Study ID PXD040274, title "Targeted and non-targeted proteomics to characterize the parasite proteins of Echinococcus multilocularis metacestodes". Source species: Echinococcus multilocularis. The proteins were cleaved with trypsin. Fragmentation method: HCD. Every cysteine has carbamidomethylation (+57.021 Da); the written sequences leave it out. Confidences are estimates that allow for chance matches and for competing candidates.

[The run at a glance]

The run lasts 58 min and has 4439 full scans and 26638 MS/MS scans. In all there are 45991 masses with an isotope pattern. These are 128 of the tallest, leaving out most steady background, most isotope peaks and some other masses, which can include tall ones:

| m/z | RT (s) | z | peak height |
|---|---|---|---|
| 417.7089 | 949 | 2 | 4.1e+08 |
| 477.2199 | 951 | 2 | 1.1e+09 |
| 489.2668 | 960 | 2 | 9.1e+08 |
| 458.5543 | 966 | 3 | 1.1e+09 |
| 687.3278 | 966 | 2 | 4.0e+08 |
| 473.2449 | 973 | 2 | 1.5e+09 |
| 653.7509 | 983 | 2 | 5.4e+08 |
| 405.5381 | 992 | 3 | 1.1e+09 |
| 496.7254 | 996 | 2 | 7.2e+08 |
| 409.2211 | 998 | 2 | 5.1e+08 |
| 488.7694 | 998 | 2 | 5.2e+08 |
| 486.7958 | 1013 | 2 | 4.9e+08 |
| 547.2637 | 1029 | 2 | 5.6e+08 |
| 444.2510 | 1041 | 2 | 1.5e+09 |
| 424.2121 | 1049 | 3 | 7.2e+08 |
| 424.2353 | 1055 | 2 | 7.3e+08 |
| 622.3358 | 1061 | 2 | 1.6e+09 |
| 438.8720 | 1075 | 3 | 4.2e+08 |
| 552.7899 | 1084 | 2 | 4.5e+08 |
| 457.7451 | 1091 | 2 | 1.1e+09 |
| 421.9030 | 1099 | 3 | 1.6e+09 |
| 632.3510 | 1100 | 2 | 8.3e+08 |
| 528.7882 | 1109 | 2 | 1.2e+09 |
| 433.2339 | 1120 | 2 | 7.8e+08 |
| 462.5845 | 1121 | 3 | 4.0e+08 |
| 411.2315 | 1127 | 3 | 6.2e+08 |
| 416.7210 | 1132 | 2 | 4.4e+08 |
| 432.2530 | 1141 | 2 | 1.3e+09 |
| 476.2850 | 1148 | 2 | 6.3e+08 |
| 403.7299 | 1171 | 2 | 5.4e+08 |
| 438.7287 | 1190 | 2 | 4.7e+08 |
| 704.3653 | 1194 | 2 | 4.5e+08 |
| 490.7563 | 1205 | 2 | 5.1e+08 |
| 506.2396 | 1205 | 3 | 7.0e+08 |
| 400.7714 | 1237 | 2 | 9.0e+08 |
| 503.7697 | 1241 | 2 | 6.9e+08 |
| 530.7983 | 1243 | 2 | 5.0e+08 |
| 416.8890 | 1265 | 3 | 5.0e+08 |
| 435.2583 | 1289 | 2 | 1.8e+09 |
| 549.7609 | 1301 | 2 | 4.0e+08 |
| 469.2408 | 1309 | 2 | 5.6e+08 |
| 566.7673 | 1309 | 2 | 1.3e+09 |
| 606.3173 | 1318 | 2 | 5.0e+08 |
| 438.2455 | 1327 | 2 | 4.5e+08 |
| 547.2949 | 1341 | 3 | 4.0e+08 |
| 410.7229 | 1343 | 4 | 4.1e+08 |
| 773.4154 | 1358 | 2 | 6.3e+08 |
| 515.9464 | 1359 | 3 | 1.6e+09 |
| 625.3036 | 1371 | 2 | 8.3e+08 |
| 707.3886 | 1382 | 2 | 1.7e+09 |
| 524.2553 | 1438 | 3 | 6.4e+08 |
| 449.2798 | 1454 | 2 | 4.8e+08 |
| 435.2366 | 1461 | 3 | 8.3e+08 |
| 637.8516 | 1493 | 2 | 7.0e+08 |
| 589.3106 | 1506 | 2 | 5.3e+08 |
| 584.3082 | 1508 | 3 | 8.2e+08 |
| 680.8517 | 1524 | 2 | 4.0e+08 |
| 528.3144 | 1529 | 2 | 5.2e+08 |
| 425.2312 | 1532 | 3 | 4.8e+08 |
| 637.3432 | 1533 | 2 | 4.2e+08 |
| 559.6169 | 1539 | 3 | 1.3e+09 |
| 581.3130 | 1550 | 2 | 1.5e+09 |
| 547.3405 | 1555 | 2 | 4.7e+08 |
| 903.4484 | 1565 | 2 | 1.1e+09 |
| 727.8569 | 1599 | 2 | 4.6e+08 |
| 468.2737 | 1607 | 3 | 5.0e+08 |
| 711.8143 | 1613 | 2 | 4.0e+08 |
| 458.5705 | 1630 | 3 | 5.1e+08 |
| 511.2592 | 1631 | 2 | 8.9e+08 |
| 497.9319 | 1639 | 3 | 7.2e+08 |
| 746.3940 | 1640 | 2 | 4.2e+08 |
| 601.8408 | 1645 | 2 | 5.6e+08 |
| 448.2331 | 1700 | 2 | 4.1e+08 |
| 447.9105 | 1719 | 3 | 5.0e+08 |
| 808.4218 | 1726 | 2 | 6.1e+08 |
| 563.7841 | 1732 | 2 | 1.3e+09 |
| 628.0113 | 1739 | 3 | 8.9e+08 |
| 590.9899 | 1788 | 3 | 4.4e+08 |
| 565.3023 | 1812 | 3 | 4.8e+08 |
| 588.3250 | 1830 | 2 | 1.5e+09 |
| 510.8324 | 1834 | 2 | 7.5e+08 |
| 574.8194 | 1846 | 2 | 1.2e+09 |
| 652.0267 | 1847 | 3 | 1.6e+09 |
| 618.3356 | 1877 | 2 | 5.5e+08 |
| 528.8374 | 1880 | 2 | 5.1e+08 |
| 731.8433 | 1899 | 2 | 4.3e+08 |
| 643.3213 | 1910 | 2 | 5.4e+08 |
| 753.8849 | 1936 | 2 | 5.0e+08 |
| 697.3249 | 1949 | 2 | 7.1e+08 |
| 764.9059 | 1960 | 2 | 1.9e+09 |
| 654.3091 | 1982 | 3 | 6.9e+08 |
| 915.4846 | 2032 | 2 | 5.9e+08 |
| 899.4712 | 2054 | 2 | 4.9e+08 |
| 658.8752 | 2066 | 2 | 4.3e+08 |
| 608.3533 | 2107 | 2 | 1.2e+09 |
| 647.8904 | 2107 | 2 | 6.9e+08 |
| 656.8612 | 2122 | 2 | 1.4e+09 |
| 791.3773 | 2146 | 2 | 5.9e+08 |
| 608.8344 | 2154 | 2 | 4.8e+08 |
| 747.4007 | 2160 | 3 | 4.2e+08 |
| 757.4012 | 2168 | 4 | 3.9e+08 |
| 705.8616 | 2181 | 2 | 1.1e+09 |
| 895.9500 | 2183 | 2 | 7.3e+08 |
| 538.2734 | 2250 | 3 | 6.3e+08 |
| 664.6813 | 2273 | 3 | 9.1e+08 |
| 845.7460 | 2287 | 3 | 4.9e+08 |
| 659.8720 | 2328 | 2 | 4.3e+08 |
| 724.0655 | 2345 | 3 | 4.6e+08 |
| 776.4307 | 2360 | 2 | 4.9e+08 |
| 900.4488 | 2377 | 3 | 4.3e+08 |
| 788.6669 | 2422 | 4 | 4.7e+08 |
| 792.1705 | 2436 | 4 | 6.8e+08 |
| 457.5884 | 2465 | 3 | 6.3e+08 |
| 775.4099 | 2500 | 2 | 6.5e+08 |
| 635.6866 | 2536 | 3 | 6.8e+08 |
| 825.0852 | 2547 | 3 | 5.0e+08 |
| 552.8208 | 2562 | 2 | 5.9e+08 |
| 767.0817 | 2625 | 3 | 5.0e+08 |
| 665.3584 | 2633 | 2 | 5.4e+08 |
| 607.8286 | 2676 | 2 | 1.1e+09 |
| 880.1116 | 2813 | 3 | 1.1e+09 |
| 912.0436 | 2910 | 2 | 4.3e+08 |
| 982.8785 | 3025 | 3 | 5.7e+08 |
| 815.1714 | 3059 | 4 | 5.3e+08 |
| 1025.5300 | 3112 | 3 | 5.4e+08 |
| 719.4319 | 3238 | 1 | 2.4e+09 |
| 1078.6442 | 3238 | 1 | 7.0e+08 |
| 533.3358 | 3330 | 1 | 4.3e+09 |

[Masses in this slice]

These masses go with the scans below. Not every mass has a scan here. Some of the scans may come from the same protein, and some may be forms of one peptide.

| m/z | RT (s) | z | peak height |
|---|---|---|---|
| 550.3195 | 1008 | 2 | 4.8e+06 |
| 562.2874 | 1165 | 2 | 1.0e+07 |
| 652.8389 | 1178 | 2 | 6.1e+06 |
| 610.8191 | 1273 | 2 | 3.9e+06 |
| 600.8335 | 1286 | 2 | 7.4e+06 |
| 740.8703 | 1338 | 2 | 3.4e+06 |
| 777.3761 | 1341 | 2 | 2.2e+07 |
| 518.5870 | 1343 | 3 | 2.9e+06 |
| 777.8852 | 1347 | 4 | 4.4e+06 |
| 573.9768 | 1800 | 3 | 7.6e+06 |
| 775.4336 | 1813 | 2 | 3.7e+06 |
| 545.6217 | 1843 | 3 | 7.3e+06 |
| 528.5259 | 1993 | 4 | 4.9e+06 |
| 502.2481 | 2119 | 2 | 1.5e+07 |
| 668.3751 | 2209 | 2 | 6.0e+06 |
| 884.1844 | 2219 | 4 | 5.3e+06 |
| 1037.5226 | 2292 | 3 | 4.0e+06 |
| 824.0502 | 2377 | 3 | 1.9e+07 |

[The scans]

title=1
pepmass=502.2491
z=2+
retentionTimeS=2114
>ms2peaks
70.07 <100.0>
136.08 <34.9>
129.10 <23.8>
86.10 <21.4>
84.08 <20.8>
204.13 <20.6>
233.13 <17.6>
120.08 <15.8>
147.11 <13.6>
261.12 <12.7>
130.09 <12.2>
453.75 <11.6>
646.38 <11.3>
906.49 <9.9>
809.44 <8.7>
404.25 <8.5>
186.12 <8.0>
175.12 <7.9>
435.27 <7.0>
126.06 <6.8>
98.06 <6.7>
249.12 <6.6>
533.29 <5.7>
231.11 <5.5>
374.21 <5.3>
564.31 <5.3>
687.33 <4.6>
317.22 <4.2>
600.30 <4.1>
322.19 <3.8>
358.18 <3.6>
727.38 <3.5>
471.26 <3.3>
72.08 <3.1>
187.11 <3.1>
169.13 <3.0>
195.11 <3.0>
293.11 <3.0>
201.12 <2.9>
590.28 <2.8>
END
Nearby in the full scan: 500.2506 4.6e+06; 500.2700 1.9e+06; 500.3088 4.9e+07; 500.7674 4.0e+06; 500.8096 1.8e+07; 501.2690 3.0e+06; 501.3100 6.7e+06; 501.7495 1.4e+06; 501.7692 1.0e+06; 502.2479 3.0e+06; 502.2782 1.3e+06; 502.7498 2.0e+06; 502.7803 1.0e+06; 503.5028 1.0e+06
Peak identities: {"y1 +R": 175.12, "y2 +F": 322.19, "y3 +L": 435.27, "y4 +E": 564.31, "y5 +Y": 727.38, "a2": 249.12, "immonium L/I": 86.10, "immonium F": 120.08, "immonium Y": 136.08}
Peptide call: EFYELFR
Estimated probability: 99%
Not ruled out: n/a

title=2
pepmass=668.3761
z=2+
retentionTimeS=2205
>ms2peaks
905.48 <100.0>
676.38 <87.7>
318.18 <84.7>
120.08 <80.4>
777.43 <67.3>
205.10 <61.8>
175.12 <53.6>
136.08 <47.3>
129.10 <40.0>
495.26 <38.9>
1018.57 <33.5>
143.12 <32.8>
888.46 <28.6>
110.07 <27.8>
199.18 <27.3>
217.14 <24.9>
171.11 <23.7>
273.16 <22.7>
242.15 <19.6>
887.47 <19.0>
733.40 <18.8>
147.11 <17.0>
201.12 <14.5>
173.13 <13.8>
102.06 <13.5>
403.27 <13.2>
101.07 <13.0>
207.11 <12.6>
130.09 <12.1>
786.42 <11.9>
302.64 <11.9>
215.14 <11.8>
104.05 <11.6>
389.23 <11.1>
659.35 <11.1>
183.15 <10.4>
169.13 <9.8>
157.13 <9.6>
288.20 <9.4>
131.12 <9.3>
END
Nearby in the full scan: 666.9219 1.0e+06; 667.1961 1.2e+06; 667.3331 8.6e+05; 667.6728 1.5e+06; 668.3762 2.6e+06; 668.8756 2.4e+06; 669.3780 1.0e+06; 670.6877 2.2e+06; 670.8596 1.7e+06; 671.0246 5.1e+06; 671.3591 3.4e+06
Peak identities: {"y1 +R": 175.12, "y2 +L": 288.20, "y5 +PYQ": 676.38, "y6 +T": 777.43, "y7 +Q": 905.48, "y8 +I": 1018.57, "b2 +FG": 205.10, "b3 +L": 318.18, "y5-NH3": 659.35, "y7-H2O": 887.47, "y7-NH3": 888.46, "GL-CO internal": 143.12, "GL internal": 171.11, "IQ internal": 242.15, "immonium Q": 101.07, "immonium F": 120.08, "immonium Y": 136.08}
Peptide call: FGLIQTPYQLR
Estimated probability: 99%
Not ruled out: n/a

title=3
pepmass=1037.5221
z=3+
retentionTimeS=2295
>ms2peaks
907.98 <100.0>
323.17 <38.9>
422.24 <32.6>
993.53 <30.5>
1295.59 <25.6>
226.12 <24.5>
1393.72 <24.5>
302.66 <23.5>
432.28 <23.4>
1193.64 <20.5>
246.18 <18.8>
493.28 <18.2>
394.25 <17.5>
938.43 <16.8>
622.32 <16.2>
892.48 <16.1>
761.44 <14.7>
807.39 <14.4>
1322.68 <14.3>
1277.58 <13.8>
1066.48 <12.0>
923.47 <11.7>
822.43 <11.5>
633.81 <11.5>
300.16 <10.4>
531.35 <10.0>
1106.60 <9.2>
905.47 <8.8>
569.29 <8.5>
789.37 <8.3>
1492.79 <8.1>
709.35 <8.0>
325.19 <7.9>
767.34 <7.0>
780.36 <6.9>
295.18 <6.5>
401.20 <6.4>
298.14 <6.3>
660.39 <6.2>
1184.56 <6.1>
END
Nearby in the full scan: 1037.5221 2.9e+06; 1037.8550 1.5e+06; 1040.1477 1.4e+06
Peak identities: {"y2 +VK": 246.18, "y4 +SV": 432.28, "y5 +V": 531.35, "y6 +E": 660.39, "y7 +T": 761.44, "y8 +M": 892.48, "y9 +T": 993.53, "y10 +L": 1106.60, "y11 +S": 1193.64, "y12 +E": 1322.68, "y13 +A": 1393.72, "y14 +V": 1492.79, "y17²⁺ +PPQ": 907.98, "b3 +AEV": 300.16, "b4 +T": 401.20, "b7 +DKY": 807.39, "b8 +M": 938.43, "b9 +Q": 1066.48, "b11 +TQ": 1295.59, "b7-H2O": 789.37, "b11-H2O": 1277.58, "QP internal": 226.12, "QPP internal": 323.17, "PQV internal": 325.19, "PPQV internal": 422.24, "PPQVA internal": 493.28, "PPQVAE internal": 622.32}
Peptide call: AEVTDKYMQTQPPQVAESLTMTEVSVVK at M+1
Estimated probability: 99%
Not ruled out: n/a

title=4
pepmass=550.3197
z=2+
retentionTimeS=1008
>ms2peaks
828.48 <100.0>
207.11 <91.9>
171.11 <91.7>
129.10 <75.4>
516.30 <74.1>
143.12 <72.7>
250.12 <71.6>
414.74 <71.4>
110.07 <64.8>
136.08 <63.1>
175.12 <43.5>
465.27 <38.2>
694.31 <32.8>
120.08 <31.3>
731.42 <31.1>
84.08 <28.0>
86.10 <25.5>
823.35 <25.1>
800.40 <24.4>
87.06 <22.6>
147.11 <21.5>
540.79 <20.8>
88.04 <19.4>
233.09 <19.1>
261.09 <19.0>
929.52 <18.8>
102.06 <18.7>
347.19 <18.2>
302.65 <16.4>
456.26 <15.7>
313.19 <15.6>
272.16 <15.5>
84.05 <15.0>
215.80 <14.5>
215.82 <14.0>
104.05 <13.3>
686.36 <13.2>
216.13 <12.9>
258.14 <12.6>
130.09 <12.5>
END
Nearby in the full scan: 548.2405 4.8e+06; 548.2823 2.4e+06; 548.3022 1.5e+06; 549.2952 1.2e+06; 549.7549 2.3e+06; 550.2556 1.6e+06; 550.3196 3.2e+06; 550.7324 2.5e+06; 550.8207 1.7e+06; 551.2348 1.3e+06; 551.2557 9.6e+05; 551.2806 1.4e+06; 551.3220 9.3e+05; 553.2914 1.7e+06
Peak identities: {"y1 +R": 175.12, "y4 +PIM": 516.30, "y6 +SK": 731.42, "y7 +P": 828.48, "y7²⁺": 414.74, "y8 +T": 929.52, "y8²⁺": 465.27, "b2 +AV": 171.11, "b3 +T": 272.16, "y8-H2O²⁺": 456.26, "a2": 143.12, "SK internal": 216.13, "PSK internal": 313.19, "immonium K-NH3": 84.08, "immonium L/I": 86.10, "immonium M": 104.05}
Peptide call: AVTPSKPIMR
Estimated probability: 99%
Not ruled out: n/a

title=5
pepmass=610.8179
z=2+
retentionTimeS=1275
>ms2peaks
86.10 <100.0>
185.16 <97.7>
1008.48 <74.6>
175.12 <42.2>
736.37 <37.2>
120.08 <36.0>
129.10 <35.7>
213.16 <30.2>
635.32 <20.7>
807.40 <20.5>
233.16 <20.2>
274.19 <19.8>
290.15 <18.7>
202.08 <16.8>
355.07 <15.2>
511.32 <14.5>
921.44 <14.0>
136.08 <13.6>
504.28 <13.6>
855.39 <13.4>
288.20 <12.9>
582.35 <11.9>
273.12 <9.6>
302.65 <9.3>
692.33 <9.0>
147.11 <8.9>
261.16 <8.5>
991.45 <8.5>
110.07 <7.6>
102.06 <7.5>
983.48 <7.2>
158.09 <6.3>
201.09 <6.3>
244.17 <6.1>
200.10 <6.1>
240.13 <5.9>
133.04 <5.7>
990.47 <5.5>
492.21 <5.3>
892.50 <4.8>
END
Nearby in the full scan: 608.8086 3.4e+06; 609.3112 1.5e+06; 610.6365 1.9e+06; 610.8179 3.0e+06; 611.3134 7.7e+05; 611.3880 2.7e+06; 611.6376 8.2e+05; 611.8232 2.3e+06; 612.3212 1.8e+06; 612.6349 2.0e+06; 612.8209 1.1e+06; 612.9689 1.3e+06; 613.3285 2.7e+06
Peak identities: {"y1 +R": 175.12, "y2 +V": 274.19, "y4 +TE": 504.28, "y5 +M": 635.32, "y6 +T": 736.37, "y7 +A": 807.40, "y8 +N": 921.44, "y9 +S": 1008.48, "b2 +LV": 213.16, "y1-NH3": 158.09, "y9-H2O": 990.47, "y9-NH3": 991.45, "a2": 185.16, "SN internal": 202.08, "SNA internal": 273.12, "immonium L/I": 86.10, "immonium E": 102.06}
Peptide call: LVSNATMTEVR
Estimated probability: 99%
Not ruled out: n/a

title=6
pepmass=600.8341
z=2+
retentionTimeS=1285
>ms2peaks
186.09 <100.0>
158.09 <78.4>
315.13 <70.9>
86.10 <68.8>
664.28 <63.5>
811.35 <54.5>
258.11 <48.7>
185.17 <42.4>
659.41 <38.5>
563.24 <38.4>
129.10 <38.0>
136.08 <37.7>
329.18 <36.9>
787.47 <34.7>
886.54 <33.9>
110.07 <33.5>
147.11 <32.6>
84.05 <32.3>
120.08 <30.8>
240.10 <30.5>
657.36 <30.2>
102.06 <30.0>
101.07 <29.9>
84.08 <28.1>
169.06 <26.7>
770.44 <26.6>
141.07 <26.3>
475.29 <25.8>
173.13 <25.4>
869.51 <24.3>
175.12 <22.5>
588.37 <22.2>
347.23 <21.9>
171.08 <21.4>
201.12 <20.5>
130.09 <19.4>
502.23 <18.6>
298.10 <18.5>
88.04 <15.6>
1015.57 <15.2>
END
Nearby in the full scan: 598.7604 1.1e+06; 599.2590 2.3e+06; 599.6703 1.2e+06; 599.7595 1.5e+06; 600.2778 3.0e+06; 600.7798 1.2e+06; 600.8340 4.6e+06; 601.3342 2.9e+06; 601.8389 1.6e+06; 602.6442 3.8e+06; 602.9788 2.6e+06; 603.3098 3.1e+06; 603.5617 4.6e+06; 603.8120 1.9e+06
Peak identities: {"y1 +K": 147.11, "y3 +TV": 347.23, "y4 +Q": 475.29, "y5 +I": 588.37, "y6 +A": 659.41, "y7 +Q": 787.47, "y8 +V": 886.54, "y9 +E": 1015.57, "b2 +NA": 186.09, "b3 +E": 315.13, "y1-H2O": 129.10, "y1-NH3": 130.09, "y7-NH3": 770.44, "y8-NH3": 869.51, "b2-NH3": 169.06, "b3-NH3": 298.10, "a2": 158.09, "TV-CO internal": 173.13, "TV internal": 201.12, "QTV internal": 329.18, "immonium E-H2O": 84.05, "immonium K-NH3": 84.08, "immonium L/I": 86.10, "immonium Q": 101.07, "immonium E": 102.06}
Peptide call: NAEVQAIQTVK
Estimated probability: 99%
Not ruled out: n/a

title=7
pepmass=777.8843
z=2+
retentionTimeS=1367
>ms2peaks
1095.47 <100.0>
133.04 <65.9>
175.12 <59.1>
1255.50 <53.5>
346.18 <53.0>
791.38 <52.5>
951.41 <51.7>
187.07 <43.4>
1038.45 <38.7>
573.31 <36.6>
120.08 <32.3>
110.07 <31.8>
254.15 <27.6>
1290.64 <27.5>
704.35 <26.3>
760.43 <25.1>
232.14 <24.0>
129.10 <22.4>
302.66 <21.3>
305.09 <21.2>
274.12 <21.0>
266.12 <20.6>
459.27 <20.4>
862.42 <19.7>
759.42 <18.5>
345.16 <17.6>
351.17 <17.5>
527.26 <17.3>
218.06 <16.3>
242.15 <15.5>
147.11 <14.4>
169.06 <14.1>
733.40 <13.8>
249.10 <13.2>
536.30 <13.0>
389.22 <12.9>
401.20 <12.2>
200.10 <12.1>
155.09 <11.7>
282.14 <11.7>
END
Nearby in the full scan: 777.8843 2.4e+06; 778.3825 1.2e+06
Peak identities: none
Peptide call: unassigned

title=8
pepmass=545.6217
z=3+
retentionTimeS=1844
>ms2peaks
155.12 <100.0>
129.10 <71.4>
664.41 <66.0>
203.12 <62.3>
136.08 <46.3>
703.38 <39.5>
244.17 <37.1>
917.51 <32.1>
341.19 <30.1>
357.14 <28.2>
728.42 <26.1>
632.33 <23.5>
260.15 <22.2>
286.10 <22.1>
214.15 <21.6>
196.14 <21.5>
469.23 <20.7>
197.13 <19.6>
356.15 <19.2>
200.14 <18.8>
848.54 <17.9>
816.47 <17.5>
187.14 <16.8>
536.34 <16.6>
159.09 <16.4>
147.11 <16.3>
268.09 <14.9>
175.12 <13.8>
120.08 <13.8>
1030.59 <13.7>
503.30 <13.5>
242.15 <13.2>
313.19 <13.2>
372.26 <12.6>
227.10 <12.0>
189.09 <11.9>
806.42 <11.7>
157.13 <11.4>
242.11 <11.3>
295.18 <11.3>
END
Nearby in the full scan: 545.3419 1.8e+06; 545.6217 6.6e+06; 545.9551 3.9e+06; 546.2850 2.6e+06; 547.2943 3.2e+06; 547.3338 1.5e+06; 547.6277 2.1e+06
Peak identities: {"y1 +K": 147.11, "y2 +P": 244.17, "y3 +K": 372.26, "y4 +M": 503.30, "y6 +AE": 703.38, "y7 +I": 816.47, "y8 +T": 917.51, "y9 +L": 1030.59, "y1-H2O": 129.10, "a2": 203.12}
Peptide call: VMDTSALTIAEMKPK
Estimated probability: 99%
Not ruled out: n/a

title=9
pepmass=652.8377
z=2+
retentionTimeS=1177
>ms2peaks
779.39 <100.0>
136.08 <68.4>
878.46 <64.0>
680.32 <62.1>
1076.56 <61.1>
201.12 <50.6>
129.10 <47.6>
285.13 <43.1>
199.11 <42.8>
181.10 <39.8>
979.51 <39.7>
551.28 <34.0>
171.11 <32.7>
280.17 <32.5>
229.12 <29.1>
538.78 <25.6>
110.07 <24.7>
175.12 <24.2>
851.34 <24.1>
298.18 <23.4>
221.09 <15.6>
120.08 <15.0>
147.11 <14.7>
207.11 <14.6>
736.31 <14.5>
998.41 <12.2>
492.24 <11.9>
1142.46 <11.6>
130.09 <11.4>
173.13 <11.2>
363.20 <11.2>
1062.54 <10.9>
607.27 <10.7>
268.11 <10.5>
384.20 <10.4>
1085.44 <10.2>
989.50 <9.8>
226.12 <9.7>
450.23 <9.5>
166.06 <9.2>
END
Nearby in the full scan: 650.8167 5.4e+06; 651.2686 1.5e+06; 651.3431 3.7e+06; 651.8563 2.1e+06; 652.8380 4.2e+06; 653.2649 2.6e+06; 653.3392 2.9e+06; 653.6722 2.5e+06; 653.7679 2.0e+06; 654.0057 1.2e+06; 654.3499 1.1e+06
Peak identities: {"y1 +R": 175.12, "y3 +TS": 363.20, "y4 +S": 450.23, "y5 +T": 551.28, "y6 +E": 680.32, "y7 +V": 779.39, "y8 +V": 878.46, "y9 +T": 979.51, "y10 +P": 1076.56, "y10²⁺": 538.78, "b2 +VE": 229.12, "a2": 201.12, "a3": 298.18, "PT-CO internal": 171.11, "PT-H2O internal": 181.10, "PT internal": 199.11}
Peptide call: VEPTVVETSTSR
Estimated probability: 99%
Not ruled out: n/a
Probable co-eluting peptide: YGSFDEDETSR (2+), giving b2 221.09, y4 492.24, y5 607.27, y6 736.31, y7 851.34, y8 998.41, y9 1085.44, y10 1142.46

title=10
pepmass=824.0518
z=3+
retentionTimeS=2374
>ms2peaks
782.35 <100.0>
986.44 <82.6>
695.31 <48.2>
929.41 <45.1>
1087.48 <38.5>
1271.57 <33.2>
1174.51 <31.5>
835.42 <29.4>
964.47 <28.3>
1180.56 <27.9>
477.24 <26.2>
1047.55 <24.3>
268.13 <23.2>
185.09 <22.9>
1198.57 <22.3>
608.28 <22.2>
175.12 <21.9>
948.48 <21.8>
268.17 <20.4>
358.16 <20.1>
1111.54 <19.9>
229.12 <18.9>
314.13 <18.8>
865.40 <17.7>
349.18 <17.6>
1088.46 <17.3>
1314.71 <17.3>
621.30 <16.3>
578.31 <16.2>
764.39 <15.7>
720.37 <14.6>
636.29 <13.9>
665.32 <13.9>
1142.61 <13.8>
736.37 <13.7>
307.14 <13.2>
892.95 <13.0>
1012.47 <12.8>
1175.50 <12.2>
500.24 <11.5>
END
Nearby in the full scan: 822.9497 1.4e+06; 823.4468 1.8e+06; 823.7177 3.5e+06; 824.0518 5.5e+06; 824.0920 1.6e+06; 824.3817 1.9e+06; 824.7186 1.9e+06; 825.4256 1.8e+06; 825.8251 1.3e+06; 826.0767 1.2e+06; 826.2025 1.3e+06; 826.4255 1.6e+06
Peak identities: {"y1 +R": 175.12, "y3 +SS": 349.18, "y4 +Q": 477.24, "y5 +M": 608.28, "y6 +S": 695.31, "y7 +S": 782.35, "y8 +F": 929.41, "y9 +G": 986.44, "y10 +T": 1087.48, "y11 +S": 1174.51, "y12 +P": 1271.57, "y12²⁺": 636.29, "b5": 578.31, "b6 +W": 764.39, "b8 +AE": 964.47, "b9 +F": 1111.54, "b10 +S": 1198.57, "b10-H2O": 1180.56, "SP internal": 185.09, "PLMHW internal": 665.32}
Peptide call: VPLMHWAEFSPSTGFSSMQSSR at M+1
Estimated probability: 99%
Not ruled out: n/a

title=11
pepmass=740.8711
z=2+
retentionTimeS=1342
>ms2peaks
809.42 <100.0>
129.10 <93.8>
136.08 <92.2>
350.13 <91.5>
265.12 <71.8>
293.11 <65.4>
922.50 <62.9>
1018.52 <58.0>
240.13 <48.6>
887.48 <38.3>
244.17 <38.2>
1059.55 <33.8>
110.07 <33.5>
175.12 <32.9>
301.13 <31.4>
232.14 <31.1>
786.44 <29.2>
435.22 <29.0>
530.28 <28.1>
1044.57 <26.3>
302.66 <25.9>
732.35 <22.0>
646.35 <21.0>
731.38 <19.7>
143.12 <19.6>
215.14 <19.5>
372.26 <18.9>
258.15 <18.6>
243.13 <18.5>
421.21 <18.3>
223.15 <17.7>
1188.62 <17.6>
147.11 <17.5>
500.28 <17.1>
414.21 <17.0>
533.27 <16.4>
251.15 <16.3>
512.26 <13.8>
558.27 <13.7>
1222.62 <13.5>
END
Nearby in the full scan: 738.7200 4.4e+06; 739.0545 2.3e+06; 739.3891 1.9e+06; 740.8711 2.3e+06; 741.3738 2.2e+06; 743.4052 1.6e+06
Peak identities: {"y1 +K": 147.11, "y2 +P": 244.17, "y3 +K": 372.26, "y7": 786.44, "y8 +T": 887.48, "y9 +M": 1018.52, "y11 +GI": 1188.62, "b2 +YE": 293.11, "b3 +G": 350.13, "y1-H2O": 129.10, "a2": 265.12, "precursor-NH3²⁺": 732.35, "EK-H2O internal": 240.13, "EK internal": 258.15, "immonium Y": 136.08}
Peptide call: YEGIMTGEVEKPK
Estimated probability: 99%
Not ruled out: n/a

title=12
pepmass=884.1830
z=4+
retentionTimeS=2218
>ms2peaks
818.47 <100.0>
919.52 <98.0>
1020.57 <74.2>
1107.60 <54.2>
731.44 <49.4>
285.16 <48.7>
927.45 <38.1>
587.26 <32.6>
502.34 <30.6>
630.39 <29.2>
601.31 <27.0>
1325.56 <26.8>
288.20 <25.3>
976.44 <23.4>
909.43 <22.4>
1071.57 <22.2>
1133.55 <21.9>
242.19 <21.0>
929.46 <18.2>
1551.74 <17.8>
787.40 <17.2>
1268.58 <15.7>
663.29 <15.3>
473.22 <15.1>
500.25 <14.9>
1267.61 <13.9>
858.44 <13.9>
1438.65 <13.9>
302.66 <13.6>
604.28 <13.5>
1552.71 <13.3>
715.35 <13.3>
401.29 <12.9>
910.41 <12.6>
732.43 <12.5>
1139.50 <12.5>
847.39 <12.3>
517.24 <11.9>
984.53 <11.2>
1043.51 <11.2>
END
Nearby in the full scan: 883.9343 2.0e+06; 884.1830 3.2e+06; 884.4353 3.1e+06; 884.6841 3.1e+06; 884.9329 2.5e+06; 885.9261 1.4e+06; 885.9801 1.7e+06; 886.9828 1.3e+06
Peak identities: {"y2 +IR": 288.20, "y3 +L": 401.29, "y4 +T": 502.34, "y5 +Q": 630.39, "y6 +T": 731.44, "y7 +S": 818.47, "y8 +T": 919.52, "y9 +T": 1020.57, "y10 +S": 1107.60, "y11 +C": 1267.61, "y16²⁺": 927.45, "b3 +GVQ": 285.16, "b5 +MT": 517.24, "b6 +S": 604.28, "b8 +KD": 847.39, "b9 +E": 976.44, "b10 +Y": 1139.50, "b12 +EG": 1325.56, "b12²⁺": 663.29, "b13 +I": 1438.65, "b14 +I": 1551.74, "b20²⁺": 1133.55, "b7-NH3": 715.35, "IK internal": 242.19, "PPMF internal": 473.22, "PPMFN internal": 587.26}
Peptide call: GVQMTSKDEYEGIIKPPMFNCSTTSTQTLIR at M+1
Estimated probability: 99%
Not ruled out: n/a

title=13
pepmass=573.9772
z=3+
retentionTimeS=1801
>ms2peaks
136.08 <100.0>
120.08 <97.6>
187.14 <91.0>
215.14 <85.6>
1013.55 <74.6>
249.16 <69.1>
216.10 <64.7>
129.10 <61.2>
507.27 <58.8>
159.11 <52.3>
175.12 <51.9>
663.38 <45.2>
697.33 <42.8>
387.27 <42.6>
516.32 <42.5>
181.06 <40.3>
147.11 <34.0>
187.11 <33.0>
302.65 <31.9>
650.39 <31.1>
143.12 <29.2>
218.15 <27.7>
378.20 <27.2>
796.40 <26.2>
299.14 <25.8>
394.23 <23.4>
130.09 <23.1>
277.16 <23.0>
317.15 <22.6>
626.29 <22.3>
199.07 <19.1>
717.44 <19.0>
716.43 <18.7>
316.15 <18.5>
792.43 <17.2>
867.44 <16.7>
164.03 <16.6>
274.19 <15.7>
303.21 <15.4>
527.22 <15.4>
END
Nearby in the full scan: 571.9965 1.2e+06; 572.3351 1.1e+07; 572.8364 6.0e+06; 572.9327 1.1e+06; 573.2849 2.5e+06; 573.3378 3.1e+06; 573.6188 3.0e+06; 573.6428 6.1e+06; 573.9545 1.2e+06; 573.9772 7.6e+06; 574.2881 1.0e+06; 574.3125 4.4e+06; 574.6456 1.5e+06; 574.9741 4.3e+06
Peak identities: {"y1 +K": 147.11, "y2 +A": 218.15, "y3²⁺ +V": 159.11, "y6 +YVA": 650.39, "y7²⁺ +H": 394.23, "y9 +PE": 1013.55, "y9²⁺": 507.27, "b2 +SQ": 216.10, "b3 +T": 317.15, "y1-H2O": 129.10, "y1-NH3": 130.09, "b2-NH3": 199.07, "b3-H2O": 299.14, "TIY internal": 378.20, "PEHY internal": 527.22, "PEHYV internal": 626.29, "PEHYVA internal": 697.33, "immonium Y": 136.08}
Peptide call: SQTIYIPEHYVAVAK at M+1
Estimated probability: 99%
Not ruled out: n/a

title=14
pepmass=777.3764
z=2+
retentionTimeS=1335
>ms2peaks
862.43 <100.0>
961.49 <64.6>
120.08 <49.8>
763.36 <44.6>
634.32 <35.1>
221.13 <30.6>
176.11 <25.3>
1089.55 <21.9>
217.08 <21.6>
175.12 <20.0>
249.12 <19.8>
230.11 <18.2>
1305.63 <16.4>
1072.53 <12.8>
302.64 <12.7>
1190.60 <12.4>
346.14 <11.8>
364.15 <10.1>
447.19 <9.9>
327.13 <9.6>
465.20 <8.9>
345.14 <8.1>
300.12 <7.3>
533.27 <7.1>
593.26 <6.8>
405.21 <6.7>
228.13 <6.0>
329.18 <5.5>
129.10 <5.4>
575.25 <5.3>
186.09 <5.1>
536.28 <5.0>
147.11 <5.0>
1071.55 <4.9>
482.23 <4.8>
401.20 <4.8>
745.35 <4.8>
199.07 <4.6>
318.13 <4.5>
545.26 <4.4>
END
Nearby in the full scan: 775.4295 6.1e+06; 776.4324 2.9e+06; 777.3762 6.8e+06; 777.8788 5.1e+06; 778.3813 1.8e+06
Peak identities: {"y1 +R": 175.12, "y3 +TE": 405.21, "y4 +Q": 533.27, "y5 +T": 634.32, "y6 +E": 763.36, "y7 +V": 862.43, "y8 +V": 961.49, "y9 +Q": 1089.55, "y10 +T": 1190.60, "y11 +D": 1305.63, "b2 +FT": 249.12, "b3 +D": 364.15, "b4 +T": 465.20, "b5 +Q": 593.26, "y6-H2O": 745.35, "y9-H2O": 1071.55, "y9-NH3": 1072.53, "y9-H2O²⁺": 536.28, "b3-H2O": 346.14, "b4-H2O": 447.19, "b5-H2O": 575.25, "a2": 221.13, "TD-H2O internal": 199.07, "TD internal": 217.08, "QV internal": 228.13, "TQ internal": 230.11, "TDT-H2O internal": 300.12, "TDT internal": 318.13, "DTQ-H2O internal": 327.13, "TQV internal": 329.18, "DTQ internal": 345.14, "immonium F": 120.08}
Peptide call: FTDTQVVETQTER
Estimated probability: 99%
Not ruled out: n/a

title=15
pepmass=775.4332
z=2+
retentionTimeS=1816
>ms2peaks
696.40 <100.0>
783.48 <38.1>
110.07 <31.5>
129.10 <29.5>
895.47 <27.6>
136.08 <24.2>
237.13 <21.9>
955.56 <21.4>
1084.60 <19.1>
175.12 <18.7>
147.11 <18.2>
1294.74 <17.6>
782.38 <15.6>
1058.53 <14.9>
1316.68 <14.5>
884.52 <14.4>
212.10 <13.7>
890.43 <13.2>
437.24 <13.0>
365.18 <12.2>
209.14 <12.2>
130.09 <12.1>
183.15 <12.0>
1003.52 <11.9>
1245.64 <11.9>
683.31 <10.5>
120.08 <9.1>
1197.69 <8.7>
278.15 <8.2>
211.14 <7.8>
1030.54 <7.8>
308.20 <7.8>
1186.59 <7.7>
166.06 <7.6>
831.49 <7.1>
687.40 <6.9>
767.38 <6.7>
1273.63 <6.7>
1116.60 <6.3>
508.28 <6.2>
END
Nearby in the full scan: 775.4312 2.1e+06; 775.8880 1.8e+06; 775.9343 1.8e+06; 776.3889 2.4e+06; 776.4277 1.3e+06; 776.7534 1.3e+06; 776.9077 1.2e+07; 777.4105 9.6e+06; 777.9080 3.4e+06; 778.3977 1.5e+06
Peak identities: {"y1 +R": 175.12, "y7": 783.48, "y8 +T": 884.52, "y9 +A": 955.56, "y10 +E": 1084.60, "y11 +I": 1197.69, "y12 +P": 1294.74, "y13²⁺ +P": 696.40, "y13-H2O²⁺": 687.40, "PPIE internal": 437.24, "PPIEA internal": 508.28}
Peptide call: SAPPIEATPTPVTLR
Estimated probability: 99%
Not ruled out: n/a

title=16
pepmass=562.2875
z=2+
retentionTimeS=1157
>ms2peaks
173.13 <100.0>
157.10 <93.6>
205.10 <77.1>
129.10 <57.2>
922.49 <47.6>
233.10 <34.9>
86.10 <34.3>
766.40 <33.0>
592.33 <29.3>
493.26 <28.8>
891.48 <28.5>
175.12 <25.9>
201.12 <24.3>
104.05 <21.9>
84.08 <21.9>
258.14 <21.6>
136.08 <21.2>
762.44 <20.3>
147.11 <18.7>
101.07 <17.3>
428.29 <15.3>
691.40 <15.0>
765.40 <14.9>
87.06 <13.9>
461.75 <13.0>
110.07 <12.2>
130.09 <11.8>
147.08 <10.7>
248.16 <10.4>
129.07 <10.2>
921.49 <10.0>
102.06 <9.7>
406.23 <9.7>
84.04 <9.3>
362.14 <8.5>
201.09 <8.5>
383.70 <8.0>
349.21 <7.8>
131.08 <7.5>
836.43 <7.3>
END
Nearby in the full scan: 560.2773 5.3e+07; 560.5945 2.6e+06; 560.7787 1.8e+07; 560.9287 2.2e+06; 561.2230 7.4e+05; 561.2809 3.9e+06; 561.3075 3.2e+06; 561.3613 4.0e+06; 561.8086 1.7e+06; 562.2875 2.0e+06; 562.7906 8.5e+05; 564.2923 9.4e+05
Peak identities: {"y1 +K": 147.11, "y2 +T": 248.16, "y3 +T": 349.21, "y4 +G": 406.23, "y5 +S": 493.26, "y6 +V": 592.33, "y7 +V": 691.40, "y8 +A": 762.44, "y9 +E": 891.48, "b2 +TM": 233.10, "b3 +E": 362.14, "y1-H2O": 129.10, "y1-NH3": 130.09, "a2": 205.10, "immonium E-H2O": 84.04, "immonium K-NH3": 84.08, "immonium E": 102.06, "immonium M": 104.05}
Peptide call: TMEAVVSGTTK
Estimated probability: 99%
Not ruled out: n/a

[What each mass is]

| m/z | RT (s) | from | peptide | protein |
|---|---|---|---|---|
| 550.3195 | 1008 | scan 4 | AVTPSKPIMR | Expressed conserved protein (A0A068Y567) |
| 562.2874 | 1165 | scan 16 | TMEAVVSGTTK | Expressed conserved protein (A0A068Y567) |
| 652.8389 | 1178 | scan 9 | VEPTVVETSTSR | Expressed conserved protein (A0A068Y567) |
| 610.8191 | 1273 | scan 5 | LVSNATMTEVR | Expressed conserved protein (A0A068Y567) |
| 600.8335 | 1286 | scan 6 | NAEVQAIQTVK | Expressed conserved protein (A0A068Y567) |
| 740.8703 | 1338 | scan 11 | YEGIMTGEVEKPK | Expressed conserved protein (A0A068Y567) |
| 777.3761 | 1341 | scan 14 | FTDTQVVETQTER | Expressed conserved protein (A0A068Y567) |
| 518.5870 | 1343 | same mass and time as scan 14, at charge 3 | FTDTQVVETQTER | Expressed conserved protein (A0A068Y567) |
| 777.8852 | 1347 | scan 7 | not assigned | - |
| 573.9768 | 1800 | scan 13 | SQTIYIPEHYVAVAK at M+1 | Expressed conserved protein (A0A068Y567) |
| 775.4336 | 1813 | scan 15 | SAPPIEATPTPVTLR | Expressed conserved protein (A0A068Y567) |
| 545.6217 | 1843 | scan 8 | VMDTSALTIAEMKPK | Expressed conserved protein (A0A068Y567) |
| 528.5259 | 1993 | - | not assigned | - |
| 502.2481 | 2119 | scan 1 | EFYELFR | Expressed conserved protein (A0A068Y567) |
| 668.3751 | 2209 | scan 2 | FGLIQTPYQLR | Expressed conserved protein (A0A068Y567) |
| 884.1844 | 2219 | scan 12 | GVQMTSKDEYEGIIKPPMFNCSTTSTQTLIR at M+1 | Expressed conserved protein (A0A068Y567) |
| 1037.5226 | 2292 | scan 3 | AEVTDKYMQTQPPQVAESLTMTEVSVVK at M+1 | Expressed conserved protein (A0A068Y567) |
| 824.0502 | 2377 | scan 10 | VPLMHWAEFSPSTGFSSMQSSR at M+1 | Expressed conserved protein (A0A068Y567) |

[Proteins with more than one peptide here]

- Scans 1, 2, 3, 4, 5, 6, 8, 9, 10, 11, 12, 13, 14, 15 and 16: 15 peptides of Expressed conserved protein (EmuJ_000573000, A0A068Y567). These scans cover residues 836-846, 854-884, 1242-1256, 1274-1285, 1510-1548, 1565-1600, 1650-1660, 2340-2367 and 2442-2483 of its 3245 residues.